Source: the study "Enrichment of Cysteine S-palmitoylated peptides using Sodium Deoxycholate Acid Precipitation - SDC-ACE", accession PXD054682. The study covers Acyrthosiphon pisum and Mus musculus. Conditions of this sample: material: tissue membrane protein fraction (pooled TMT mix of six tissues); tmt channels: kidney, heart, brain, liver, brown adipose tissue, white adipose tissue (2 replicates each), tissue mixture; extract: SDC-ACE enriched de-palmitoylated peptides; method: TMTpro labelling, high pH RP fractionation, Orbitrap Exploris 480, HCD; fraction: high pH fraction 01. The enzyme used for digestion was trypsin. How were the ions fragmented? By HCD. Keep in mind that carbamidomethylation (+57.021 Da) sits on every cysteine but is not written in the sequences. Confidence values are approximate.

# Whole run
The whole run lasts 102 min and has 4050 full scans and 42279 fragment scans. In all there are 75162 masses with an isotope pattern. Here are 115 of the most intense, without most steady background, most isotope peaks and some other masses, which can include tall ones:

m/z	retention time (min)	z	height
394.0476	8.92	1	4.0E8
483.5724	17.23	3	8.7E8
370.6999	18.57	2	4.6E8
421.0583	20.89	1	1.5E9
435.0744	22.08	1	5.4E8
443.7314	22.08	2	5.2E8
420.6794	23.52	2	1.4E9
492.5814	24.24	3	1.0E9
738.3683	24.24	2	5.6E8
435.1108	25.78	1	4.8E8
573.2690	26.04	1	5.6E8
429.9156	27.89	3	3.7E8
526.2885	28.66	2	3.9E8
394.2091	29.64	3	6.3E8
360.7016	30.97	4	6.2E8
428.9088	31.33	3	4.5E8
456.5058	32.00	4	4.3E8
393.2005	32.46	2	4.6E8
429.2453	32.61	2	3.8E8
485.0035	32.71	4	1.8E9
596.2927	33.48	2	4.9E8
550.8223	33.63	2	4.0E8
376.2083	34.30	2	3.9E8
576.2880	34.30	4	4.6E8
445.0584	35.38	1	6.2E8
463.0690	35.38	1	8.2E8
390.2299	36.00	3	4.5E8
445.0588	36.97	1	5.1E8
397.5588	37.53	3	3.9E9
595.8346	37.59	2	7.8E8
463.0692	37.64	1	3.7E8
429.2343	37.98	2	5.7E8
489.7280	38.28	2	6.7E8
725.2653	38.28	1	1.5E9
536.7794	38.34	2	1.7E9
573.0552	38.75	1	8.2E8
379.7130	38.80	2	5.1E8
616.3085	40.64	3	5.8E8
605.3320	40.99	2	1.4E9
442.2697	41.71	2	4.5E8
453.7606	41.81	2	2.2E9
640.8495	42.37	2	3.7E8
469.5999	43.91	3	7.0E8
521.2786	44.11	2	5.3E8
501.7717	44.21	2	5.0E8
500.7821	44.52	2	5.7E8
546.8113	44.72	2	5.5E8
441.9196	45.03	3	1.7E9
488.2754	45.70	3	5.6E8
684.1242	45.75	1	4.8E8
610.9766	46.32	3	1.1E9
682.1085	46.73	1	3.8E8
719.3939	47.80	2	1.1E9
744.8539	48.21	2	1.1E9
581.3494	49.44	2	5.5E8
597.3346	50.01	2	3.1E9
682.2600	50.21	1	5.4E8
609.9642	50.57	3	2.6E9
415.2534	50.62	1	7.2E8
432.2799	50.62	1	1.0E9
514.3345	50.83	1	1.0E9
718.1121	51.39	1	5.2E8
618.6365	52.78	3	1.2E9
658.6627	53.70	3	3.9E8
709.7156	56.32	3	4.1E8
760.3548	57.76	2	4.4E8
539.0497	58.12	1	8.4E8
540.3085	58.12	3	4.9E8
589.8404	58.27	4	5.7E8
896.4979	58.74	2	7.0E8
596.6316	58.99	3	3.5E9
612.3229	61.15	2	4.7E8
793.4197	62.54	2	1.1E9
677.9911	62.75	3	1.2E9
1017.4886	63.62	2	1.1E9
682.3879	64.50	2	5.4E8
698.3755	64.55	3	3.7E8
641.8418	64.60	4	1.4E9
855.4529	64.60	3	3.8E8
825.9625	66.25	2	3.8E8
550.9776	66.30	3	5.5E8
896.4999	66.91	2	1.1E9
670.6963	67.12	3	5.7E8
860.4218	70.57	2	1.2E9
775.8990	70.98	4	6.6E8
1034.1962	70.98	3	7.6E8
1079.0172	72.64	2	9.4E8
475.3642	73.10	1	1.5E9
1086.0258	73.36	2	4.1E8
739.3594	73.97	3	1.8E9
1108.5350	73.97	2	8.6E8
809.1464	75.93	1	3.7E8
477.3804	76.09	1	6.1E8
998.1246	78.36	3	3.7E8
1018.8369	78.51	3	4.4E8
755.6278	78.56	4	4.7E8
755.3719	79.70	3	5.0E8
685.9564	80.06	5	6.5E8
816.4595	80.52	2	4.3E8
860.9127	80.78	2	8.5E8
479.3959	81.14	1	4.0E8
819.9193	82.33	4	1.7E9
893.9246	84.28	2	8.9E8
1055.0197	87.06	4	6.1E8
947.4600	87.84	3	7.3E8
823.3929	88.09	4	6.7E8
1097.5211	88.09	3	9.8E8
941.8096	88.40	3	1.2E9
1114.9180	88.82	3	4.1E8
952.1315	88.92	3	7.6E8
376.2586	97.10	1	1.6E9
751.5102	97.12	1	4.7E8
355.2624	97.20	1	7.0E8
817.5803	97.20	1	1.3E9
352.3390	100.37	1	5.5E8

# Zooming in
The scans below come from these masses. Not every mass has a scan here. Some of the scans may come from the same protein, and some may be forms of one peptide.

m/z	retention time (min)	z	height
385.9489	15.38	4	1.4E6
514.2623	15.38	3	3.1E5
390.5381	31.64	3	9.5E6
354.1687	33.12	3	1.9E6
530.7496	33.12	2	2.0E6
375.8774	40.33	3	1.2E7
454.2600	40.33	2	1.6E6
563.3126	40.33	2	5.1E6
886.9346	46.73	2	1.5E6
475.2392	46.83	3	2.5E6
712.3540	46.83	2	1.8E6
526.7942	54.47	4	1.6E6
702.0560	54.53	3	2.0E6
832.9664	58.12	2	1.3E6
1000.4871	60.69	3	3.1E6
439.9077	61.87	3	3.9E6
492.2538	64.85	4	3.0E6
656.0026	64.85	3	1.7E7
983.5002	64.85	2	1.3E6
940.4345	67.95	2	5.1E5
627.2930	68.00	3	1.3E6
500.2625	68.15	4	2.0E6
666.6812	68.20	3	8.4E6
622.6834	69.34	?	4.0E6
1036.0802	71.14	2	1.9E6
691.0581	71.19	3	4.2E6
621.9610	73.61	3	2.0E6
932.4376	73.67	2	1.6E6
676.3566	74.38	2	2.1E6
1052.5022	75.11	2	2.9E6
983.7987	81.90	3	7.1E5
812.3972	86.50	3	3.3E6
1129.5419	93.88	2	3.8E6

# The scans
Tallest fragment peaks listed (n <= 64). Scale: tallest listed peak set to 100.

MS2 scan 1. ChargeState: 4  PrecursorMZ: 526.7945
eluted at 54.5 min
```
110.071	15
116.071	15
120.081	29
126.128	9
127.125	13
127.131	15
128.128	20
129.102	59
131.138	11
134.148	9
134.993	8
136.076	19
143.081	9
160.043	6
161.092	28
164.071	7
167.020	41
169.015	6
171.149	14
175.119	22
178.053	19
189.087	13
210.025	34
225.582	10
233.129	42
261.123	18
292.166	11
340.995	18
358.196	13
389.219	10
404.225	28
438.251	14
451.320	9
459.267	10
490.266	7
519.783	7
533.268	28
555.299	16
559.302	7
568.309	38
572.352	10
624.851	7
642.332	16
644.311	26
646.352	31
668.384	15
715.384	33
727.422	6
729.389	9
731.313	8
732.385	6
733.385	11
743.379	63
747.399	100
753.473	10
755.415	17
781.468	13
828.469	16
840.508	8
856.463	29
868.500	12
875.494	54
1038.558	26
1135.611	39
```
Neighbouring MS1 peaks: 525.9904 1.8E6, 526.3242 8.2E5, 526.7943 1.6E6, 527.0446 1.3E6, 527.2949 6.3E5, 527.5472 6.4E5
Candidate sequences:
1) TSGARGNVIIPYKTIEGTAR (0.99)
Source protein: Sodium/calcium exchanger 1 (Slc8a1, P70414)
Identified fragments:
136.076	Imm-Y
161.092	a2
175.119	y1
189.087	b2
233.129	PY-CO internal
261.123	PY internal
292.166	YK internal
389.219	PYK internal
404.225	y4
438.251	y8^2
490.266	PYKT internal
519.783	y9^2
533.268	y5
559.302	y10-H2O^2
568.309	y10^2
624.851	y11^2
644.311	b7
646.352	y6
715.384	a8
729.389	y7-H2O
743.379	b8
747.399	y7
828.469	a9
856.463	b9
875.494	y8
1038.558	y9
1135.611	y10

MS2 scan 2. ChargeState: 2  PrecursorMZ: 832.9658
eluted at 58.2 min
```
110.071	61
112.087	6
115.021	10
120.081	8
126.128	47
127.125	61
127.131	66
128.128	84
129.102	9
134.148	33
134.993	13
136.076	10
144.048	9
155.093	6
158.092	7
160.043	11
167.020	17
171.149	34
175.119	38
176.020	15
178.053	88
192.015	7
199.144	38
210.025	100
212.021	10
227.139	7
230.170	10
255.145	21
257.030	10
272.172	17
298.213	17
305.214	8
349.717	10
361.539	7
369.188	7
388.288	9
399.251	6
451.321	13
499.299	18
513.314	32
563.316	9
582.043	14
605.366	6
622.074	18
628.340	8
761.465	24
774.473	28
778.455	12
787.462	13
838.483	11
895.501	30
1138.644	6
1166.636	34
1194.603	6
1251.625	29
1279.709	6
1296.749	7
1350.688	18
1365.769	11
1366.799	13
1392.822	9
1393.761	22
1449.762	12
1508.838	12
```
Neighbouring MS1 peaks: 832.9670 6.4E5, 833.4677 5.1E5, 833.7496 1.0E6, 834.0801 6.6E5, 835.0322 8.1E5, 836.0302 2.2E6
Candidate sequences:
1) VVVVGCRGPIEINPR (0.99)
Source protein: Quinone oxidoreductase (Cryz, P47199)
Identified fragments:
112.087	Imm-R-NH3
158.092	y1-NH3
171.149	a2
175.119	y1
199.144	b2
255.145	y2-NH3
272.172	y2
298.213	b3
369.188	y3-NH3
499.299	y4
628.340	y5
838.483	y7
895.501	y8
1138.644	a11
1166.636	b11
1194.603	y10-NH3
1251.625	y11-NH3
1279.709	b12
1350.688	y12-NH3
1365.769	a13
1393.761	b13
1449.762	y13-NH3

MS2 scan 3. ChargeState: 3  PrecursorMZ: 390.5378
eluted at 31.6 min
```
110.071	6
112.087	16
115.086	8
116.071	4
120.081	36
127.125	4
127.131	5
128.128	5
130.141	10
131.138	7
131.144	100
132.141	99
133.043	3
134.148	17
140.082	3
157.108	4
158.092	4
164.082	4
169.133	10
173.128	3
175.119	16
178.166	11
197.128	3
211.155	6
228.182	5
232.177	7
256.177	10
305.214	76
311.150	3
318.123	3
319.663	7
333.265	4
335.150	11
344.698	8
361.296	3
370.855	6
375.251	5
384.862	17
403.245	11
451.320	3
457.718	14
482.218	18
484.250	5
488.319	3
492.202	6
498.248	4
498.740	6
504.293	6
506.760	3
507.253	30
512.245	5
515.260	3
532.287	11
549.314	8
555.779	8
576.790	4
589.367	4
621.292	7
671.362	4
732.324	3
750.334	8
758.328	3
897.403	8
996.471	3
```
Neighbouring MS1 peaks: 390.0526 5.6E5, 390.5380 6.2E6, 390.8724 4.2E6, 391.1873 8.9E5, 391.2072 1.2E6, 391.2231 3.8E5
Candidate sequences:
1) RVFERFCR (0.99)
Source protein: Creatine kinase U-type, mitochondrial (Ckmt1, P30275) (or a close relative)
Identified fragments:
112.087	Imm-R-NH3
120.081	b2-NH3^2
133.043	Imm-C(cam)
157.108	y1-H2O
158.092	y1-NH3
175.119	y1
228.182	a2
256.177	b2
311.150	y4-NH3^2
318.123	y2-NH3
319.663	y4^2
335.150	y2
344.698	b5^2
375.251	a3
384.862	parent-NH3^3
403.245	b3
457.718	y6^2
482.218	y3
498.248	b7^2
498.740	y7-NH3^2
504.293	a4
507.253	y7^2
515.260	b4-NH3
532.287	b4
621.292	y4-NH3
671.362	b5-NH3
750.334	y5-NH3
897.403	y6-NH3
996.471	y7-NH3

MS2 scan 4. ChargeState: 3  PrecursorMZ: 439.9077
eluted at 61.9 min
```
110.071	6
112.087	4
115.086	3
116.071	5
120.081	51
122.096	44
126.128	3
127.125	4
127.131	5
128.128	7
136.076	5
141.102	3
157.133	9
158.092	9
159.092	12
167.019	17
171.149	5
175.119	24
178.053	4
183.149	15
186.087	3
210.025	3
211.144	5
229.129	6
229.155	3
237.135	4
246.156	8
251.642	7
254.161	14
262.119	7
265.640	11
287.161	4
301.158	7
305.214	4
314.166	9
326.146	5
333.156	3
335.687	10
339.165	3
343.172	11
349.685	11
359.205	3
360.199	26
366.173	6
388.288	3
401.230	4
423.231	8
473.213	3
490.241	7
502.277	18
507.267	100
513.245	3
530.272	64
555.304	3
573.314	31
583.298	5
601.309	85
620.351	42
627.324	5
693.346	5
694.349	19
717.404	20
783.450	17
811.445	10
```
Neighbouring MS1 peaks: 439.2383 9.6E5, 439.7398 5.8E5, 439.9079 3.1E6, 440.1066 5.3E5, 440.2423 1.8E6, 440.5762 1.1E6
Candidate sequences:
1) PRFEAPLFNAR (0.99)
Source protein: NADH-ubiquinone oxidoreductase 75 kDa subunit, mitochondrial (Ndufs1, Q91VD9)
Identified fragments:
112.087	Imm-R-NH3
120.081	Imm-F
158.092	y1-NH3
175.119	y1
183.149	PL-CO internal
186.087	NA internal
211.144	PL internal
229.129	y2-NH3
237.135	b2-NH3
246.156	y2
254.161	b2
262.119	FN internal
265.640	b4^2
301.158	b5^2
333.156	FNA internal
343.172	y3-NH3
349.685	b6^2
359.205	y6^2
360.199	y3
401.230	b3
490.241	y4-NH3
502.277	a4
507.267	y4
513.245	b4-NH3
530.272	b4
573.314	a5
583.298	b5-H2O
601.309	b5
620.351	y5
717.404	y6
783.450	a7
811.445	b7

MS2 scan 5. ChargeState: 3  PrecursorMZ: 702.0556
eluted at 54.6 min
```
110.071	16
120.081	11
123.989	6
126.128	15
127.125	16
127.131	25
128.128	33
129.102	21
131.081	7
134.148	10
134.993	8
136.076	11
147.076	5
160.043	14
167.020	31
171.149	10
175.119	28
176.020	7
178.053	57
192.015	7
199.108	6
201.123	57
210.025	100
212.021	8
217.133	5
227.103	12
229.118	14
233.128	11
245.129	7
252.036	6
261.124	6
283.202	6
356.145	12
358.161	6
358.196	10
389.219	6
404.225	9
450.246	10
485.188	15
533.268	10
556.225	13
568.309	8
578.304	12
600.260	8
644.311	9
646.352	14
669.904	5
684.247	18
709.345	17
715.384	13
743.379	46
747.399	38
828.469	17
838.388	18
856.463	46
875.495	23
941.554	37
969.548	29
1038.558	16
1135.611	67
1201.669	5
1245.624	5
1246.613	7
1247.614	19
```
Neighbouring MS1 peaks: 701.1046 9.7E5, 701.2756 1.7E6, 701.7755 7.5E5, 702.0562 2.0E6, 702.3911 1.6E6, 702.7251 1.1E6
Same neutral mass as scan 1, at another charge and at about the same time. The peaks in common include that scan's y4, y5, y6, y7, y8, y9, y10 and y10^2.
Candidate sequences:
1) TSGARGNVIIPYKTIEGTAR (0.99)
Source protein: Sodium/calcium exchanger 1 (Slc8a1, P70414)
Identified fragments:
136.076	Imm-Y
175.119	y1
389.219	PYK internal
404.225	y4
533.268	y5
568.309	y10^2
644.311	b7
646.352	y6
715.384	a8
743.379	b8
747.399	y7
828.469	a9
856.463	b9
875.495	y8
941.554	a10
969.548	b10
1038.558	y9
1135.611	y10

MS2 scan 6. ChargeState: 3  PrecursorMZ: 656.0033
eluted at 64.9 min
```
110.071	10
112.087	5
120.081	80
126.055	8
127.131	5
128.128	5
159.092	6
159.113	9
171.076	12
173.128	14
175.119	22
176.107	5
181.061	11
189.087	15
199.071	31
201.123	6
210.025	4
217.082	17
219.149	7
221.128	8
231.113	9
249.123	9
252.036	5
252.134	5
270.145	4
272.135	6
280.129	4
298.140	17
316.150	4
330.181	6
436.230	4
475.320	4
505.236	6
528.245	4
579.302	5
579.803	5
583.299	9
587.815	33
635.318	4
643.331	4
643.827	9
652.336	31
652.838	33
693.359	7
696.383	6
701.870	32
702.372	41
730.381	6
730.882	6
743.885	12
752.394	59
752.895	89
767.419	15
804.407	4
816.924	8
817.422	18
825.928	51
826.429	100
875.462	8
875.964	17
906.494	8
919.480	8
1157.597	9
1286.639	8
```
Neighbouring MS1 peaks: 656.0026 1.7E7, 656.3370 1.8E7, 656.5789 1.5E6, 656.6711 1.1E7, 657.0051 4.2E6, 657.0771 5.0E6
Candidate sequences:
1) ESVFTVEGGHRAIFFNR (0.99)
Source protein: Prohibitin-2 (Phb2, O35129)
Identified fragments:
110.071	Imm-H
112.087	Imm-R-NH3
120.081	Imm-F
173.128	TV-CO internal
175.119	y1
189.087	a2
199.071	b2-H2O
201.123	TV internal
217.082	b2
221.128	FT-CO internal
231.113	FT-H2O internal
249.123	FT internal
272.135	y2-NH3
298.140	b3-H2O
316.150	b3
436.230	y3
579.302	y10-NH3^2
579.803	y10-NH3^2 isotope
583.299	y4
587.815	y10^2
643.331	y11-H2O^2
643.827	y11-NH3^2
652.336	y11^2
652.838	y11^2 isotope
693.359	y12-NH3^2
696.383	y5
701.870	y12^2
702.372	y12^2 isotope
743.885	y13-NH3^2
752.394	y13^2
752.895	y13^2 isotope
767.419	y6
816.924	y14-H2O^2
817.422	y14-NH3^2
825.928	y14^2
826.429	y14^2 isotope
875.462	y15^2
875.964	y15^2 isotope
906.494	y7-NH3
1157.597	y10-NH3
1286.639	y11-NH3

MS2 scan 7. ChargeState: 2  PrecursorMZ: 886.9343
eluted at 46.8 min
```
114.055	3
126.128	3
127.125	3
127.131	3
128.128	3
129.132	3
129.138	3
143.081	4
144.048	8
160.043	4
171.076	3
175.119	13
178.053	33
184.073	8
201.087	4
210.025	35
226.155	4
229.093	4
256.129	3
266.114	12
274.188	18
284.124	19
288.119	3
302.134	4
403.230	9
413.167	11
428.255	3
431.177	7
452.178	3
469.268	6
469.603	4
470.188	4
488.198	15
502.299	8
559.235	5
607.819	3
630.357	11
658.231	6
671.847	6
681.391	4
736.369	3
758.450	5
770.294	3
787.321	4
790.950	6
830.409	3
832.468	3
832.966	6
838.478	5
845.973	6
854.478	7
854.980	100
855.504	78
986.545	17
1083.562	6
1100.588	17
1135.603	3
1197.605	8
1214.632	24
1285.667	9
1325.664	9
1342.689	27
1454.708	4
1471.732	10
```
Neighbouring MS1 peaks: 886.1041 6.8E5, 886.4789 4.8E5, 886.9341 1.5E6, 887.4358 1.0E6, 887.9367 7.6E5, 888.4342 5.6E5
Candidate sequences:
1) [Acetyl]-ASTEGANNMPKQVEVR (0.99)
Source protein: Excitatory amino acid transporter 2 (Slc1a2, P43006)
Identified fragments:
114.055	b1
175.119	y1
201.087	b2
226.155	PK internal
229.093	NN internal
274.188	y2
284.124	b3-H2O
288.119	TEG internal
302.134	b3
403.230	y3
413.167	b4-H2O
431.177	b4
470.188	b5-H2O
488.198	b5
502.299	y4
559.235	b6
607.819	y10^2
630.357	y5
671.847	y12^2
681.391	PKQVEV internal
736.369	y13^2
758.450	y6
770.294	b8-NH3
787.321	b8
830.409	y15^2
838.478	y7-NH3
855.504	y7
986.545	y8
1083.562	y9-NH3
1100.588	y9
1197.605	y10-NH3
1214.632	y10
1285.667	y11
1325.664	y12-NH3
1342.689	y12
1454.708	y13-NH3
1471.732	y13

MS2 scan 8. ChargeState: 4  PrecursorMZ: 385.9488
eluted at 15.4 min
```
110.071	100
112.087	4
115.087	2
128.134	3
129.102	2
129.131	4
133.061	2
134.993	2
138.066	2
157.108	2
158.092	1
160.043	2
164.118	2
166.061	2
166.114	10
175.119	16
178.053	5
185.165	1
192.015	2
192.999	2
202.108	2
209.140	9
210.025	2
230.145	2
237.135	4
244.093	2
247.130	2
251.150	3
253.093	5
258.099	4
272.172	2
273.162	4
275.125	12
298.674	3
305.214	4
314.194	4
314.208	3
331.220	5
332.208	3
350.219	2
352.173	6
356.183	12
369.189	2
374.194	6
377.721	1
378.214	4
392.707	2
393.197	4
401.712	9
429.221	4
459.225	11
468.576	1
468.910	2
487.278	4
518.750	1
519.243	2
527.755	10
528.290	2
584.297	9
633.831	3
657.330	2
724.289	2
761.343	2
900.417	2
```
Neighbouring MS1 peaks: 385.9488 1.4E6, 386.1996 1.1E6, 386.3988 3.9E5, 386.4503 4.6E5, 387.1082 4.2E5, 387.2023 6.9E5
Candidate sequences:
1) HHVLHDQEVDRR (0.99)
Source protein: 2-oxoglutarate dehydrogenase-like, mitochondrial (Ogdhl, E9Q7L0)
Identified fragments:
110.071	Imm-H
112.087	Imm-R-NH3
138.066	b2^2
157.108	y1-H2O
158.092	y1-NH3
166.114	y2^2
175.119	y1
209.140	HV-CO internal
237.135	HV internal
244.093	DQ internal
251.150	LH internal
253.093	HD internal
273.162	y4^2
275.125	b2
314.194	y2-NH3
331.220	y2
350.219	HVL internal
352.173	y8^3
356.183	b3-H2O
374.194	b3
392.707	y6-H2O^2
393.197	y6-NH3^2
401.712	y6^2
429.221	y3-NH3
459.225	y7^2
468.576	y11^3
468.910	y11^3 isotope
487.278	b4
518.750	y8-H2O^2
519.243	y8-NH3^2
527.755	y8^2
528.290	y4-NH3
584.297	y9^2
633.831	y10^2
657.330	y5-NH3
900.417	y7-NH3

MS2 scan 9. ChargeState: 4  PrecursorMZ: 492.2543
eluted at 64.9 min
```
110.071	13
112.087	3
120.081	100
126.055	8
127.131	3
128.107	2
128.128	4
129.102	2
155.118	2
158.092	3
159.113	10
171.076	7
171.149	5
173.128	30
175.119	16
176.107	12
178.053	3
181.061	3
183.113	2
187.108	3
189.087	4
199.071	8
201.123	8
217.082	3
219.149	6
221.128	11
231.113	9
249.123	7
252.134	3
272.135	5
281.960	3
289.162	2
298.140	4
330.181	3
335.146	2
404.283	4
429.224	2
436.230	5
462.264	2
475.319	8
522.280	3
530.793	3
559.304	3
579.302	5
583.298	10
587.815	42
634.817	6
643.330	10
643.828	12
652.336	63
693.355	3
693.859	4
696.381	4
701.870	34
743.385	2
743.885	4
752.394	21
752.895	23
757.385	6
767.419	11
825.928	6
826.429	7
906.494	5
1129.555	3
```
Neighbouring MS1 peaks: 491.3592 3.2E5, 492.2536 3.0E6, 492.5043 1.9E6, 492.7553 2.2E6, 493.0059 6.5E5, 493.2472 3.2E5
The same neutral mass as scan 6, at another charge and at about the same time. Recurring here: that scan's y4, y5, y6, y10^2, y11^2, y12^2, y13^2 and y14^2.
Candidate sequences:
1) ESVFTVEGGHRAIFFNR (0.99)
Source protein: Prohibitin-2 (Phb2, O35129)
Identified fragments:
110.071	Imm-H
112.087	Imm-R-NH3
120.081	Imm-F
158.092	y1-NH3
159.113	SV-CO internal
173.128	TV-CO internal
175.119	y1
183.113	TV-H2O internal
187.108	SV internal
189.087	a2
199.071	b2-H2O
201.123	TV internal
217.082	b2
221.128	FT-CO internal
231.113	FT-H2O internal
249.123	FT internal
272.135	y2-NH3
289.162	y2
298.140	b3-H2O
436.230	y3
462.264	y7^2
522.280	y8-NH3^2
530.793	y8^2
559.304	y9^2
579.302	y10-NH3^2
583.298	y4
587.815	y10^2
643.330	y11-H2O^2
643.828	y11-NH3^2
652.336	y11^2
693.355	y12-NH3^2
693.859	y12-NH3^2 isotope
696.381	y5
701.870	y12^2
743.385	y13-H2O^2
743.885	y13-NH3^2
752.394	y13^2
752.895	y13^2 isotope
767.419	y6
825.928	y14^2
826.429	y14^2 isotope
906.494	y7-NH3

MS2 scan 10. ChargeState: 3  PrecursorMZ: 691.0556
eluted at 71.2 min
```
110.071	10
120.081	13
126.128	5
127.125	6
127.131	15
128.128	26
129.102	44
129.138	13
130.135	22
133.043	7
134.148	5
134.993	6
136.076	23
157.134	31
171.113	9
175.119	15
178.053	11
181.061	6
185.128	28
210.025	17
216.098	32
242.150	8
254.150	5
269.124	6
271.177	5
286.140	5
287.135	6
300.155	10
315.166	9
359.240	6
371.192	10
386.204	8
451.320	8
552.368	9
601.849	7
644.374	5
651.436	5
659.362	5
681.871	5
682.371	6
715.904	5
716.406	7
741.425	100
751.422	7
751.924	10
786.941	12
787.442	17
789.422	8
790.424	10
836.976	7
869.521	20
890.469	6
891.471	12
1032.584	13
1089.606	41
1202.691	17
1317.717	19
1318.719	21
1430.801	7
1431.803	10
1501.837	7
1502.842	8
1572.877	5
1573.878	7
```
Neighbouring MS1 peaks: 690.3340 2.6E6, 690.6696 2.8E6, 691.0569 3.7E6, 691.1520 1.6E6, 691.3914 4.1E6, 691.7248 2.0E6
Candidate sequences:
1) IASQVAALDLGYKPGVEAIR (0.99)
Source protein: NADH-ubiquinone oxidoreductase 75 kDa subunit, mitochondrial (Ndufs1, Q91VD9)
Identified fragments:
136.076	Imm-Y
157.134	a2
171.113	VA internal
175.119	y1
185.128	b2
216.098	SQ internal
242.150	VAA internal
254.150	b3-H2O
269.124	ASQ-H2O internal
271.177	y2-NH3
286.140	DLG internal
287.135	ASQ internal
300.155	ALD internal
315.166	SQV internal
359.240	y3
371.192	AALD internal
386.204	ASQV internal
601.849	y11^2
644.374	y6
659.362	y12^2
715.904	y13^2
716.406	y13^2 isotope
741.425	y7
751.422	y14^2
751.924	y14^2 isotope
786.941	y15^2
787.442	y15^2 isotope
869.521	y8
1032.584	y9
1089.606	y10
1202.691	y11
1317.717	y12
1318.719	y12 isotope
1430.801	y13
1431.803	y13 isotope
1501.837	y14
1502.842	y14 isotope
1572.877	y15
1573.878	y15 isotope

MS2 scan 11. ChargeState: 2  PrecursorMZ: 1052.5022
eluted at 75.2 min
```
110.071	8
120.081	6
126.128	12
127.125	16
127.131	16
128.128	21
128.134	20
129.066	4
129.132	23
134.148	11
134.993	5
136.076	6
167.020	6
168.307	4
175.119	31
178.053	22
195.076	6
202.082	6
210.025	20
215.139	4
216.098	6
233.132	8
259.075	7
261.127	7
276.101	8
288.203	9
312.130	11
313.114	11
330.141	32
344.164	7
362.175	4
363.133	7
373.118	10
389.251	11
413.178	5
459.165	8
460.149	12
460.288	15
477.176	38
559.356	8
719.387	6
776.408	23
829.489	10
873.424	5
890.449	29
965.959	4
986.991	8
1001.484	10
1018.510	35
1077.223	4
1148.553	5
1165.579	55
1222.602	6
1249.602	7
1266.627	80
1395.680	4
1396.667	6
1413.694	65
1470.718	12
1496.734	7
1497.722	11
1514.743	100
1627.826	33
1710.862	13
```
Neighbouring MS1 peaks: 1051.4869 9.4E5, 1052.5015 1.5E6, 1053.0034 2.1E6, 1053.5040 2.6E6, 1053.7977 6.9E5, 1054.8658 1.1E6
Candidate sequences:
1) NSQM[Oxidation]ITFTFQNGCVATLR (0.99)
Source protein: Glucose 1,6-bisphosphate synthase (Pgm2l1, Q8CAA7)
Identified fragments:
120.081	Imm-F
175.119	y1
202.082	b2
215.139	IT internal
216.098	SQ internal
233.132	M[Oxidation]I-CO internal
261.127	M[Oxidation]I internal
276.101	QM[Oxidation] internal
288.203	y2
312.130	b3-H2O
313.114	b3-NH3
330.141	b3
344.164	M[Oxidation]IT-H2O internal
362.175	M[Oxidation]IT internal
363.133	SQM[Oxidation] internal
389.251	y3
413.178	b4-CH4SO
459.165	b4-H2O
460.149	b4-NH3
460.288	y4
477.176	b4
559.356	y5
719.387	y6
776.408	y7
873.424	y8-NH3
890.449	y8
1001.484	y9-NH3
1018.510	y9
1148.553	y10-NH3
1165.579	y10
1249.602	y11-NH3
1266.627	y11
1395.680	y12-H2O
1396.667	y12-NH3
1413.694	y12
1496.734	y13-H2O
1497.722	y13-NH3
1514.743	y13
1627.826	y14
1710.862	y15-CH4SO

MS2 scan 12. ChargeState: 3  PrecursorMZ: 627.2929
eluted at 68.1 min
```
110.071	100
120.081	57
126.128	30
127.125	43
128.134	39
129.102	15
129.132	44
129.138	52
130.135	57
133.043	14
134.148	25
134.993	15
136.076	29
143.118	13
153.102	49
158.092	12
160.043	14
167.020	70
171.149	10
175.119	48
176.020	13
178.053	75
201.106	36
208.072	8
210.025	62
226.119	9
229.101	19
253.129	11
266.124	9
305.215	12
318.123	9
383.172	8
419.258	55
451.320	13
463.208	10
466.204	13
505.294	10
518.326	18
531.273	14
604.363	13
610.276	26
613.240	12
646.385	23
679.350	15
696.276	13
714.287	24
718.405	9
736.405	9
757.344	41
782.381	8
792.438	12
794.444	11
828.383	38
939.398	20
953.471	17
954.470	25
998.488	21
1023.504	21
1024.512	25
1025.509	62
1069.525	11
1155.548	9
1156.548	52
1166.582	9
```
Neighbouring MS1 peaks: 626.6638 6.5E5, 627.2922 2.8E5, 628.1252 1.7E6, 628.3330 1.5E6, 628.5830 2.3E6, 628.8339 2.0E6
Candidate sequences:
1) HQEAM[Oxidation]TPAGLAFFQCR (0.99)
Source protein: Large ribosomal subunit protein mL38 (Mrpl38, Q8K2M0)
Identified fragments:
110.071	Imm-H
120.081	Imm-F
133.043	Imm-C(cam)
158.092	y1-NH3
175.119	y1
226.119	PAG internal
266.124	b2
318.123	y2-NH3
463.208	y3
466.204	b4
610.276	y4
613.240	b5
696.276	b6-H2O
714.287	b6
757.344	y5
828.383	y6
939.398	b9
998.488	y8
1069.525	y9
1166.582	y10

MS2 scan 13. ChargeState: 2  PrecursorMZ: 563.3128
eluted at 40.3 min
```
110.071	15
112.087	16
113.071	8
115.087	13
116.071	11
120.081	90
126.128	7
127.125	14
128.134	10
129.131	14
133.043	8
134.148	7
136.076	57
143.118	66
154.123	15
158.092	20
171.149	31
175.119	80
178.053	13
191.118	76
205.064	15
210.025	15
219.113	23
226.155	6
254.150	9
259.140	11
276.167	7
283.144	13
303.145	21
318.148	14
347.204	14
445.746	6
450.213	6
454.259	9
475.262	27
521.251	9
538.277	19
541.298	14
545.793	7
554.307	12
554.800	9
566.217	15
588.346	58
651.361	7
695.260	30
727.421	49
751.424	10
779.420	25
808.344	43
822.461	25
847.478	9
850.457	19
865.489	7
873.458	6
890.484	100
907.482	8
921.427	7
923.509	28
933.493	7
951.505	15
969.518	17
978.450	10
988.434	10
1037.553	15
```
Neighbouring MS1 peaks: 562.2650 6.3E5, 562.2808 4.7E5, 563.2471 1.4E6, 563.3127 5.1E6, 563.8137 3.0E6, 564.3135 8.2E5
Candidate sequences:
1) AFYRIQATR (0.99)
Source protein: Sodium/calcium exchanger 1 (Slc8a1, P70414) (or a close relative)
Identified fragments:
112.087	Imm-R-NH3
120.081	Imm-F
136.076	Imm-Y
158.092	y1-NH3
175.119	y1
191.118	a2
219.113	b2
259.140	y2-NH3
276.167	y2
347.204	y3
445.746	y7-NH3^2
454.259	y7^2
475.262	y4
521.251	b4-NH3
538.277	b4
554.307	parent-H2O^2
554.800	parent-NH3^2
588.346	y5
651.361	b5
727.421	y6-NH3
751.424	a6
779.420	b6
822.461	a7
850.457	b7
890.484	y7-NH3
923.509	a8
933.493	b8-H2O
951.505	b8
1037.553	y8-NH3

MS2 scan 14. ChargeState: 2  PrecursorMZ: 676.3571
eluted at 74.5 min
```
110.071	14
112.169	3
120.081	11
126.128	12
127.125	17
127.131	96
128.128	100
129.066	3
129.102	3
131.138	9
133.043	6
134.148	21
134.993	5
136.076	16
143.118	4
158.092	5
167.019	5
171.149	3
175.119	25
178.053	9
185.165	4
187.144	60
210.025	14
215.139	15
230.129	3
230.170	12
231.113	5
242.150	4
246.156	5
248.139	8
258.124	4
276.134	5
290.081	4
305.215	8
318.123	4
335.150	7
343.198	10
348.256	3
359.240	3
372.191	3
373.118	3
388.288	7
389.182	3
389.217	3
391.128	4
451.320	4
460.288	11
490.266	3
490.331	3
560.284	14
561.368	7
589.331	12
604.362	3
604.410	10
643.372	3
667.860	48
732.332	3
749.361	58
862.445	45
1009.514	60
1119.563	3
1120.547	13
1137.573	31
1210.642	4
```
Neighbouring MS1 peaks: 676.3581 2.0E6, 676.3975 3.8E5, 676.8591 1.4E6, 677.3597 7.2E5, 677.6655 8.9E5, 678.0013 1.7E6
Candidate sequences:
1) TLQFICETLAR (0.99)
Source protein: Protein SERAC1 (Serac1, Q3U213)
Identified fragments:
120.081	Imm-F
133.043	Imm-C(cam)
158.092	y1-NH3
175.119	y1
187.144	a2
215.139	b2
242.150	LQ internal
246.156	y2
248.139	QF-CO internal
276.134	QF internal
290.081	CE internal
343.198	b3
359.240	y3
373.118	CET-H2O internal
389.217	LQF internal
391.128	CET internal
460.288	y4
490.266	b4
560.284	y9-H2O^2
589.331	y5
732.332	y6-NH3
749.361	y6
862.445	y7
1009.514	y8
1119.563	y9-H2O
1120.547	y9-NH3
1137.573	y9

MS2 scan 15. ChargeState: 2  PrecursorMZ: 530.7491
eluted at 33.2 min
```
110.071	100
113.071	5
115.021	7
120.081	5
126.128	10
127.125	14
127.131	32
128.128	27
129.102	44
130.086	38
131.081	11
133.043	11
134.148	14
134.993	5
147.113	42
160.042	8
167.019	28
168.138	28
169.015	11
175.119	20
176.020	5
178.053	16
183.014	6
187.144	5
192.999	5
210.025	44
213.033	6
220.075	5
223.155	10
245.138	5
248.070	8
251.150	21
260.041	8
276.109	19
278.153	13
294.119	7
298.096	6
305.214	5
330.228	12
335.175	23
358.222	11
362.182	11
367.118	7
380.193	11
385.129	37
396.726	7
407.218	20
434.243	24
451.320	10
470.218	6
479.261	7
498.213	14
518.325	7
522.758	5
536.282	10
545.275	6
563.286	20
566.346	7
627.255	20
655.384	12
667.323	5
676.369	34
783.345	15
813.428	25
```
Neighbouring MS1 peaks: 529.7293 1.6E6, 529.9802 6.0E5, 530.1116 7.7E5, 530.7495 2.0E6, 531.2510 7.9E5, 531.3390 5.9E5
Candidate sequences:
1) SCHLEVGMK (0.99)
Source protein: Large ribosomal subunit protein bL9m (Mrpl9, Q99N94)
Identified fragments:
110.071	Imm-H
129.102	y1-H2O
130.086	y1-NH3
133.043	Imm-C(cam)
147.113	y1
220.075	a2
223.155	HL-CO internal
248.070	b2
251.150	HL internal
278.153	y2
298.096	CH internal
335.175	y3
362.182	HLE-H2O internal
367.118	b3-H2O
380.193	HLE internal
385.129	b3
407.218	y7^2
434.243	y4
470.218	a4
479.261	HLEV internal
498.213	b4
545.275	y5-H2O
563.286	y5
627.255	b5
676.369	y6
783.345	b7
813.428	y7

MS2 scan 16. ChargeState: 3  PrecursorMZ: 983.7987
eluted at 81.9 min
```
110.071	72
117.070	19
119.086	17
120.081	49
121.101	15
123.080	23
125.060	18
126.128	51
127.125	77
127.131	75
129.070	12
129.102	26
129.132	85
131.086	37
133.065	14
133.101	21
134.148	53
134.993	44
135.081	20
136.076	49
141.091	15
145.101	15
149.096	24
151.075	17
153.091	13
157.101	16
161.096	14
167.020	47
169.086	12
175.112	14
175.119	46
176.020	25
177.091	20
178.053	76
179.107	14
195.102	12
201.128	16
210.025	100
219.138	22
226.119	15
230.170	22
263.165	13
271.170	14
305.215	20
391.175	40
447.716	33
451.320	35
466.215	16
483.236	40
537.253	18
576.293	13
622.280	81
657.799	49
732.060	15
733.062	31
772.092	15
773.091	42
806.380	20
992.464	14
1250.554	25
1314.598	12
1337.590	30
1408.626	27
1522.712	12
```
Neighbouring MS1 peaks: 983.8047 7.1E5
Candidate sequences:
1) RGHDAPM[Oxidation]IAYDALLASGSNWTELCQR with an M+1 precursor (0.90)
2) RGHDAP[Oxidation]MIAYDALLASGSNWTELCQR with an M+1 precursor (0.05)
The fragments leave the site open.
Source protein: Inactive ADP-ribosyltransferase ARH2 (Adprhl1, Q8BGK2)
Identified fragments, assuming the first:
110.071	Imm-H
136.076	Imm-Y
175.119	y1
391.175	b7^2
447.716	b8^2
466.215	b4
483.236	b9^2
537.253	b5
576.293	y4
622.280	b11^2
657.799	b12^2
806.380	y6
992.464	y7
1250.554	y10
1314.598	b12
1337.590	y11
1408.626	y12

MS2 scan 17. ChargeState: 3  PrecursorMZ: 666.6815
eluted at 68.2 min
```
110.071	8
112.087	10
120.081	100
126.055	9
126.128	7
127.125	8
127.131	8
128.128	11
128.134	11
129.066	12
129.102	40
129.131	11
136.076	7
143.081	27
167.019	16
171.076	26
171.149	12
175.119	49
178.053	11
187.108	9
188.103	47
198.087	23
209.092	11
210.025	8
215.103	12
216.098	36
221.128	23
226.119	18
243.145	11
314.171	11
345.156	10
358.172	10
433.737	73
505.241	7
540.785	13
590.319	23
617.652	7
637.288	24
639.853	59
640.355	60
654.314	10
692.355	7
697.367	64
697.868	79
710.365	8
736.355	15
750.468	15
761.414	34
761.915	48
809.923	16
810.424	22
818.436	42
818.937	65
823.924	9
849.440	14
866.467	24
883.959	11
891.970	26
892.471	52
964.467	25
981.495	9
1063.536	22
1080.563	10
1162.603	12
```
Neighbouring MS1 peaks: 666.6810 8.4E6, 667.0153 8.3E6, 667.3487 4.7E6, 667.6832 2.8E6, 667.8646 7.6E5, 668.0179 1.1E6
Candidate sequences:
1) NTFNKDVVVDLVCYRR (0.99)
Source protein: 2-oxoglutarate dehydrogenase-like, mitochondrial (Ogdhl, E9Q7L0)
Identified fragments:
112.087	Imm-R-NH3
120.081	Imm-F
136.076	Imm-Y
175.119	y1
187.108	DV-CO internal
188.103	a2
198.087	b2-H2O
215.103	DV internal
216.098	b2
243.145	NK internal
314.171	DVV internal
345.156	b3-H2O
358.172	NKD internal
433.737	y6^2
505.241	FNKD internal
540.785	y8^2
590.319	y9^2
637.288	y4-NH3
639.853	y10^2
640.355	y10^2 isotope
654.314	y4
697.367	y11^2
697.868	y11^2 isotope
736.355	y5-NH3
761.414	y12^2
761.915	y12^2 isotope
809.923	y13-NH3^2
810.424	y13-NH3^2 isotope
818.436	y13^2
818.937	y13^2 isotope
849.440	y6-NH3
866.467	y6
891.970	y14^2
892.471	y14^2 isotope
964.467	y7-NH3
981.495	y7
1063.536	y8-NH3
1080.563	y8
1162.603	y9-NH3

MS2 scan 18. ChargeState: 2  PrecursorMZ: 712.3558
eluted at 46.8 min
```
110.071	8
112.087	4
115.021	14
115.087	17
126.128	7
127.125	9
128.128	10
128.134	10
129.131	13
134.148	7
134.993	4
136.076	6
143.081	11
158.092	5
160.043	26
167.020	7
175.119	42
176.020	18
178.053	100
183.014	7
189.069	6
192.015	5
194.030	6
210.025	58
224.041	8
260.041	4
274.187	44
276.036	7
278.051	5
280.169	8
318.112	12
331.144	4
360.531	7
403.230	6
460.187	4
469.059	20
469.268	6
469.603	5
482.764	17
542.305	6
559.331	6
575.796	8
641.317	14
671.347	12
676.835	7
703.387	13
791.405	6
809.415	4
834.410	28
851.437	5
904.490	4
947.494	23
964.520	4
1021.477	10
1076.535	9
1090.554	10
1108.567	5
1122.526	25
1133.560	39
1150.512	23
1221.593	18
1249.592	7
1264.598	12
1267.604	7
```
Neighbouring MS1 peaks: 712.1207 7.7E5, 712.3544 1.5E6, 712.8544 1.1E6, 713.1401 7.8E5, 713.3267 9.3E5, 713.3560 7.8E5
Candidate sequences:
1) AAMGELYEREVR (0.99)
Source protein: Neurofilament heavy polypeptide (Nefh, P19246)
Identified fragments:
112.087	Imm-R-NH3
115.087	a2
136.076	Imm-Y
143.081	b2
158.092	y1-NH3
175.119	y1
189.069	MG internal
274.187	y2
318.112	MGE internal
331.144	b4
403.230	y3
460.187	b5
482.764	y7^2
542.305	y4-NH3
559.331	y4
575.796	y9^2
641.317	y10^2
671.347	y5-NH3
676.835	y11^2
834.410	y6-NH3
851.437	y6
947.494	y7-NH3
964.520	y7
1021.477	b9
1076.535	y8-NH3
1122.526	a10
1133.560	y9-NH3
1150.512	b10
1221.593	a11
1249.592	b11
1264.598	y10-NH3

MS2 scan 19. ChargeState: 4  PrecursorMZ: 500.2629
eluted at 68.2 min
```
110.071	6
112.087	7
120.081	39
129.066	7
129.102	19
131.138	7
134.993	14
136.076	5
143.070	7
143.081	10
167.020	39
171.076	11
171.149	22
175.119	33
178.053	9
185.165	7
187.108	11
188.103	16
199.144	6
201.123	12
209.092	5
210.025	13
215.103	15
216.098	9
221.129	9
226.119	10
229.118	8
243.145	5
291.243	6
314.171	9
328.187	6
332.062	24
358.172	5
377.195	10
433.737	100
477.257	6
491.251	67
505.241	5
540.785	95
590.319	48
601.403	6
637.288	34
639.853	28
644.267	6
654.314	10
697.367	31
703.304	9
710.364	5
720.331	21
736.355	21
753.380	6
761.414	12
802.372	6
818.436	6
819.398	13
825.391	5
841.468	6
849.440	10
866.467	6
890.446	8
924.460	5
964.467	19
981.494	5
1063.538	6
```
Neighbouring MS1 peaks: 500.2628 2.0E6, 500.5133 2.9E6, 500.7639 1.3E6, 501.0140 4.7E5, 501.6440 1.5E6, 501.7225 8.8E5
Same neutral mass as scan 17, at another charge and at about the same time. The peaks in common include that scan's y6^2, y7, y8^2, y9^2, y10^2, y11^2, y12^2 and y13^2.
Candidate sequences:
1) NTFNKDVVVDLVCYRR (0.99)
Source protein: 2-oxoglutarate dehydrogenase-like, mitochondrial (Ogdhl, E9Q7L0)
Identified fragments:
112.087	Imm-R-NH3
120.081	Imm-F
136.076	Imm-Y
171.149	VV-CO internal
175.119	y1
187.108	DV-CO internal
188.103	a2
199.144	VV internal
201.123	DL-CO internal
215.103	DV internal
216.098	b2
229.118	DL internal
243.145	NK internal
314.171	DVV internal
328.187	VDL internal
358.172	NKD internal
377.195	y5^2
433.737	y6^2
477.257	y3-NH3
491.251	y7^2
505.241	FNKD internal
540.785	y8^2
590.319	y9^2
637.288	y4-NH3
639.853	y10^2
654.314	y4
697.367	y11^2
703.304	b6-NH3
720.331	b6
736.355	y5-NH3
753.380	y5
761.414	y12^2
802.372	b7-NH3
818.436	y13^2
819.398	b7
849.440	y6-NH3
866.467	y6
964.467	y7-NH3
981.494	y7
1063.538	y8-NH3

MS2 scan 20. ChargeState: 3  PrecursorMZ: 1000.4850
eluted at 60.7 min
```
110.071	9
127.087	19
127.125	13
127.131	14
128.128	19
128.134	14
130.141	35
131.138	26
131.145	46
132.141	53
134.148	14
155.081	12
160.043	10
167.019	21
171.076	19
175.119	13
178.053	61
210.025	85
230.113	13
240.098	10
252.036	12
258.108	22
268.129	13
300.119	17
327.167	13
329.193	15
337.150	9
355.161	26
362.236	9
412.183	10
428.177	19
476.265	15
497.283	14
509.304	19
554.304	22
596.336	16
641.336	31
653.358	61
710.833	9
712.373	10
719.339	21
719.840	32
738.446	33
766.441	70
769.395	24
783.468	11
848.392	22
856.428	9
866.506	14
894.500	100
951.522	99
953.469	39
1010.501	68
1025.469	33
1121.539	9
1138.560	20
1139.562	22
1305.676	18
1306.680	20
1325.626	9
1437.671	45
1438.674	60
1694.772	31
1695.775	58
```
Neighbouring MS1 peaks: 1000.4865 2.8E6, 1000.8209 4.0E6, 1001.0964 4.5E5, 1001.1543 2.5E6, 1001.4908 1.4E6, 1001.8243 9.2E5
Candidate sequences:
1) GHRGFSGLQGPPGSPGSPGEQGPSGASGPAGPR with an M+2 precursor (0.90)
Source protein: Collagen alpha-1(I) chain (Col1a1, P11087)
Identified fragments:
110.071	Imm-H
175.119	y1
329.193	y3
497.283	y5
554.304	y6
641.336	y7
712.373	y8
769.395	y9
856.428	y10
1010.501	y12
1121.539	y13-NH3
1138.560	y13
1139.562	y13 isotope

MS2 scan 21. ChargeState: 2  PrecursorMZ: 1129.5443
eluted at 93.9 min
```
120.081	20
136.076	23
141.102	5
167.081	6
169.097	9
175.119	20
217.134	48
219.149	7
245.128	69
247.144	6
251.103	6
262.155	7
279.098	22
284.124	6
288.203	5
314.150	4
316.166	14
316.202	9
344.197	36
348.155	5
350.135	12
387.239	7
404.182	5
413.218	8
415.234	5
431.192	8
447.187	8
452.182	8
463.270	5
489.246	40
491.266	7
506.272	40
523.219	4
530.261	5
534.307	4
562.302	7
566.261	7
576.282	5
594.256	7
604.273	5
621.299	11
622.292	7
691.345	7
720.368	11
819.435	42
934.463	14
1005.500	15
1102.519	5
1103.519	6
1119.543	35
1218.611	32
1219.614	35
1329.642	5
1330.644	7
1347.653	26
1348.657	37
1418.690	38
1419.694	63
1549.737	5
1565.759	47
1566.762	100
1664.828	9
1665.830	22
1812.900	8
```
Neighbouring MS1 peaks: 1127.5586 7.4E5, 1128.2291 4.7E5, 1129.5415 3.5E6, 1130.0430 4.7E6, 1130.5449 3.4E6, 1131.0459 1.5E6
Candidate sequences:
1) YDAPFVFAEVNADVVDW[Dioxidation]IR (0.90)
Source protein: Protein-glutamine gamma-glutamyltransferase 2 (Tgm2, P21981)
Identified fragments:
120.081	Imm-F
136.076	Imm-Y
141.102	AP-CO internal
169.097	AP internal
175.119	y1
217.134	PF-CO internal
219.149	FV-CO internal
245.128	PF internal
247.144	FV internal
251.103	a2
279.098	b2
284.124	DAP internal
288.203	y2
316.166	APF internal
344.197	PFV internal
348.155	FAE internal
350.135	b3
415.234	APFV internal
431.192	DAPF internal
447.187	b4
489.246	y3-NH3
491.266	PFVF internal
506.272	y3
562.302	PFVFA internal
566.261	a5
594.256	b5
604.273	y4-NH3
621.299	y4
691.345	PFVFAE internal
720.368	y5
819.435	y6
934.463	y7
1005.500	y8
1102.519	y9-NH3
1103.519	y9-NH3 isotope
1119.543	y9
1218.611	y10
1219.614	y10 isotope
1329.642	y11-H2O
1330.644	y11-H2O isotope
1347.653	y11
1348.657	y11 isotope
1418.690	y12
1419.694	y12 isotope
1565.759	y13
1664.828	y14

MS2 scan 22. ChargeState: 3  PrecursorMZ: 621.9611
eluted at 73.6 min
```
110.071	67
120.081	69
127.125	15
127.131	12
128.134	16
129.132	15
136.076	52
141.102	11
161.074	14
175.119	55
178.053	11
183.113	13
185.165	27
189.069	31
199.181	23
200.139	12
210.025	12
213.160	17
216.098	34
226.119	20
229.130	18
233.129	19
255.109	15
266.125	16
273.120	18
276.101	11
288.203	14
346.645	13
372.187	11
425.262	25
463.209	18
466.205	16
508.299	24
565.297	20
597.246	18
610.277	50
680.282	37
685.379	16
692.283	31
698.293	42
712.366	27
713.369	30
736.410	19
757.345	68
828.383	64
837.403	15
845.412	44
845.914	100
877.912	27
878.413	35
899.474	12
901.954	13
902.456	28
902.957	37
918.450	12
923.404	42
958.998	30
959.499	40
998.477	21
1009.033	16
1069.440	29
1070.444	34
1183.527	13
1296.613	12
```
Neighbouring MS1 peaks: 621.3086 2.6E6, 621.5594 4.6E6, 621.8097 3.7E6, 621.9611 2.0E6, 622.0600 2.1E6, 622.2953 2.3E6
Relative to scan 12, the neutral mass is about 16.00 Da lighter. Shared peaks include scan 12's b2, b4, y1, y3, y4, y5 and y6. Shifted by that mass: that scan's b5 to 597.246, b6 to 698.293, b9 to 923.404.
Candidate sequences:
1) HQEAMTPAGLAFFQCR (0.99)
Source protein: Large ribosomal subunit protein mL38 (Mrpl38, Q8K2M0)
Identified fragments:
110.071	Imm-H
120.081	Imm-F
175.119	y1
226.119	PAG internal
266.125	b2
463.209	y3
466.205	b4
597.246	b5
610.277	y4
680.282	b6-H2O
698.293	b6
757.345	y5
828.383	y6
923.404	b9

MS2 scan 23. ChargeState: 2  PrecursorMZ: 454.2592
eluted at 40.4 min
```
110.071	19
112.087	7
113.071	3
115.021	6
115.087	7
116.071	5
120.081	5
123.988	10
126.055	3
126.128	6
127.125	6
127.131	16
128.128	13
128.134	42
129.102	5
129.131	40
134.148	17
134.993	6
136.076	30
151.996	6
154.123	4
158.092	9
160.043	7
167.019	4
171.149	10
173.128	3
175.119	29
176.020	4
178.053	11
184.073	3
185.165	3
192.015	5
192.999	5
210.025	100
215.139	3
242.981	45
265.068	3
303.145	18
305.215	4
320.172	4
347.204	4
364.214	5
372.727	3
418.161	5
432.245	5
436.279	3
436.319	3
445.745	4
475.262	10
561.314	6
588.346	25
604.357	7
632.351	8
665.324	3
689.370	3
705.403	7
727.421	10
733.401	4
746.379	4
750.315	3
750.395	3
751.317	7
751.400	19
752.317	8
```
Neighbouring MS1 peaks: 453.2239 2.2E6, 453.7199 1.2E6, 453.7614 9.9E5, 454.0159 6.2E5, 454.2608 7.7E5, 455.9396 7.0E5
Relative to scan 13, this peptide measures about 218.11 Da lighter. The two peak together, so the shorter may have broken off the longer in the ion source. The peaks in common include scan 13's y1, y3, y4 and y5. Moved by the same mass: scan 13's b4 to 320.172 (b2 here), b6 to 561.314 (b4 here), b7 to 632.351 (b5 here), b8 to 733.401 (b6 here).
Candidate sequences:
1) YRIQATR (0.99)
Source protein: Sodium/calcium exchanger 1 (Slc8a1, P70414) (or a close relative)
Identified fragments:
112.087	Imm-R-NH3
136.076	Imm-Y
158.092	y1-NH3
175.119	y1
303.145	b2-NH3
320.172	b2
347.204	y3
364.214	y6-NH3^2
372.727	y6^2
445.745	parent-NH3^2
475.262	y4
561.314	b4
588.346	y5
604.357	a5
632.351	b5
705.403	a6
727.421	y6-NH3
733.401	b6

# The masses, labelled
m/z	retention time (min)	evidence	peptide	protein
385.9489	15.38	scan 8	HHVLHDQEVDRR	Ogdhl
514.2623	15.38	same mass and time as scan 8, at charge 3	HHVLHDQEVDRR	Ogdhl
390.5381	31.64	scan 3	RVFERFCR	Ckmt1 (or a close relative)
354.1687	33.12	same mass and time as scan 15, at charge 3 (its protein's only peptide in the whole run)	SCHLEVGMK	Mrpl9 (rests on one peptide)
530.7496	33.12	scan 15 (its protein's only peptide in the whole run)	SCHLEVGMK	Mrpl9 (rests on one peptide)
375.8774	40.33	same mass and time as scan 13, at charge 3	AFYRIQATR	Slc8a1 (or a close relative)
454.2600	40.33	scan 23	YRIQATR	Slc8a1 (or a close relative)
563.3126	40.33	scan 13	AFYRIQATR	Slc8a1 (or a close relative)
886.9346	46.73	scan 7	[Acetyl]-ASTEGANNMPKQVEVR	Slc1a2
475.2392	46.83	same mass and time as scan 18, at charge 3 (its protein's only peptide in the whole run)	AAMGELYEREVR	Nefh (rests on one peptide)
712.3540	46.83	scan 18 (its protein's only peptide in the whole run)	AAMGELYEREVR	Nefh (rests on one peptide)
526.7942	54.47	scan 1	TSGARGNVIIPYKTIEGTAR	Slc8a1
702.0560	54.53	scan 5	TSGARGNVIIPYKTIEGTAR	Slc8a1
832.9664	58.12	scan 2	VVVVGCRGPIEINPR	Cryz
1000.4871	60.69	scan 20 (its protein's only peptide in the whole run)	GHRGFSGLQGPPGSPGSPGEQGPSGASGPAGPR with an M+2 precursor	Col1a1 (rests on one peptide)
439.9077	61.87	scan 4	PRFEAPLFNAR	Ndufs1
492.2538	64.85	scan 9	ESVFTVEGGHRAIFFNR	Phb2
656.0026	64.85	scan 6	ESVFTVEGGHRAIFFNR	Phb2
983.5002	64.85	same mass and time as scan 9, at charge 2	ESVFTVEGGHRAIFFNR	Phb2
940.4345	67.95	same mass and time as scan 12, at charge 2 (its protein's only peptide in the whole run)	HQEAM[Oxidation]TPAGLAFFQCR	Mrpl38 (rests on one peptide)
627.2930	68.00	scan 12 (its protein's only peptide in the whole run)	HQEAM[Oxidation]TPAGLAFFQCR	Mrpl38 (rests on one peptide)
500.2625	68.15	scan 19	NTFNKDVVVDLVCYRR	Ogdhl
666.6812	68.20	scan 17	NTFNKDVVVDLVCYRR	Ogdhl
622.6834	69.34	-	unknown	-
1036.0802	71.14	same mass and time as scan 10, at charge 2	IASQVAALDLGYKPGVEAIR	Ndufs1
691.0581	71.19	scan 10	IASQVAALDLGYKPGVEAIR	Ndufs1
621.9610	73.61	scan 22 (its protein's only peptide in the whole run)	HQEAMTPAGLAFFQCR	Mrpl38 (rests on one peptide)
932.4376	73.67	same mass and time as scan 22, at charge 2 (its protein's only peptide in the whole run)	HQEAMTPAGLAFFQCR	Mrpl38 (rests on one peptide)
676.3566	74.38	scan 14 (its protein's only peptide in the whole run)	TLQFICETLAR	Serac1 (rests on one peptide)
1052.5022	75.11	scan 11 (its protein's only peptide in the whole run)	NSQM[Oxidation]ITFTFQNGCVATLR	Pgm2l1 (rests on one peptide)
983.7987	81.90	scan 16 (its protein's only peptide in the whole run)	RGHDAPM[Oxidation]IAYDALLASGSNWTELCQR with an M+1 precursor (site uncertain)	Adprhl1 (rests on one peptide)
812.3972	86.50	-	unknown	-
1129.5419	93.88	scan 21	YDAPFVFAEVNADVVDW[Dioxidation]IR	Tgm2

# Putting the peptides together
- Scans 1, 5, 13 and 23: 3 peptides of Sodium/calcium exchanger 1 (Slc8a1, P70414). These scans cover residues 359-367 and 560-579 of its 970 residues. 2 of the peptides could also come from a close relative.
- Scans 4 and 10: 2 peptides of NADH-ubiquinone oxidoreductase 75 kDa subunit, mitochondrial (Ndufs1, Q91VD9). These scans cover residues 407-417 and 519-538 of its 727 residues.
- Scans 8, 17 and 19: 2 peptides of 2-oxoglutarate dehydrogenase-like, mitochondrial (Ogdhl, E9Q7L0). These scans cover residues 501-516 and 693-704 of its 1029 residues.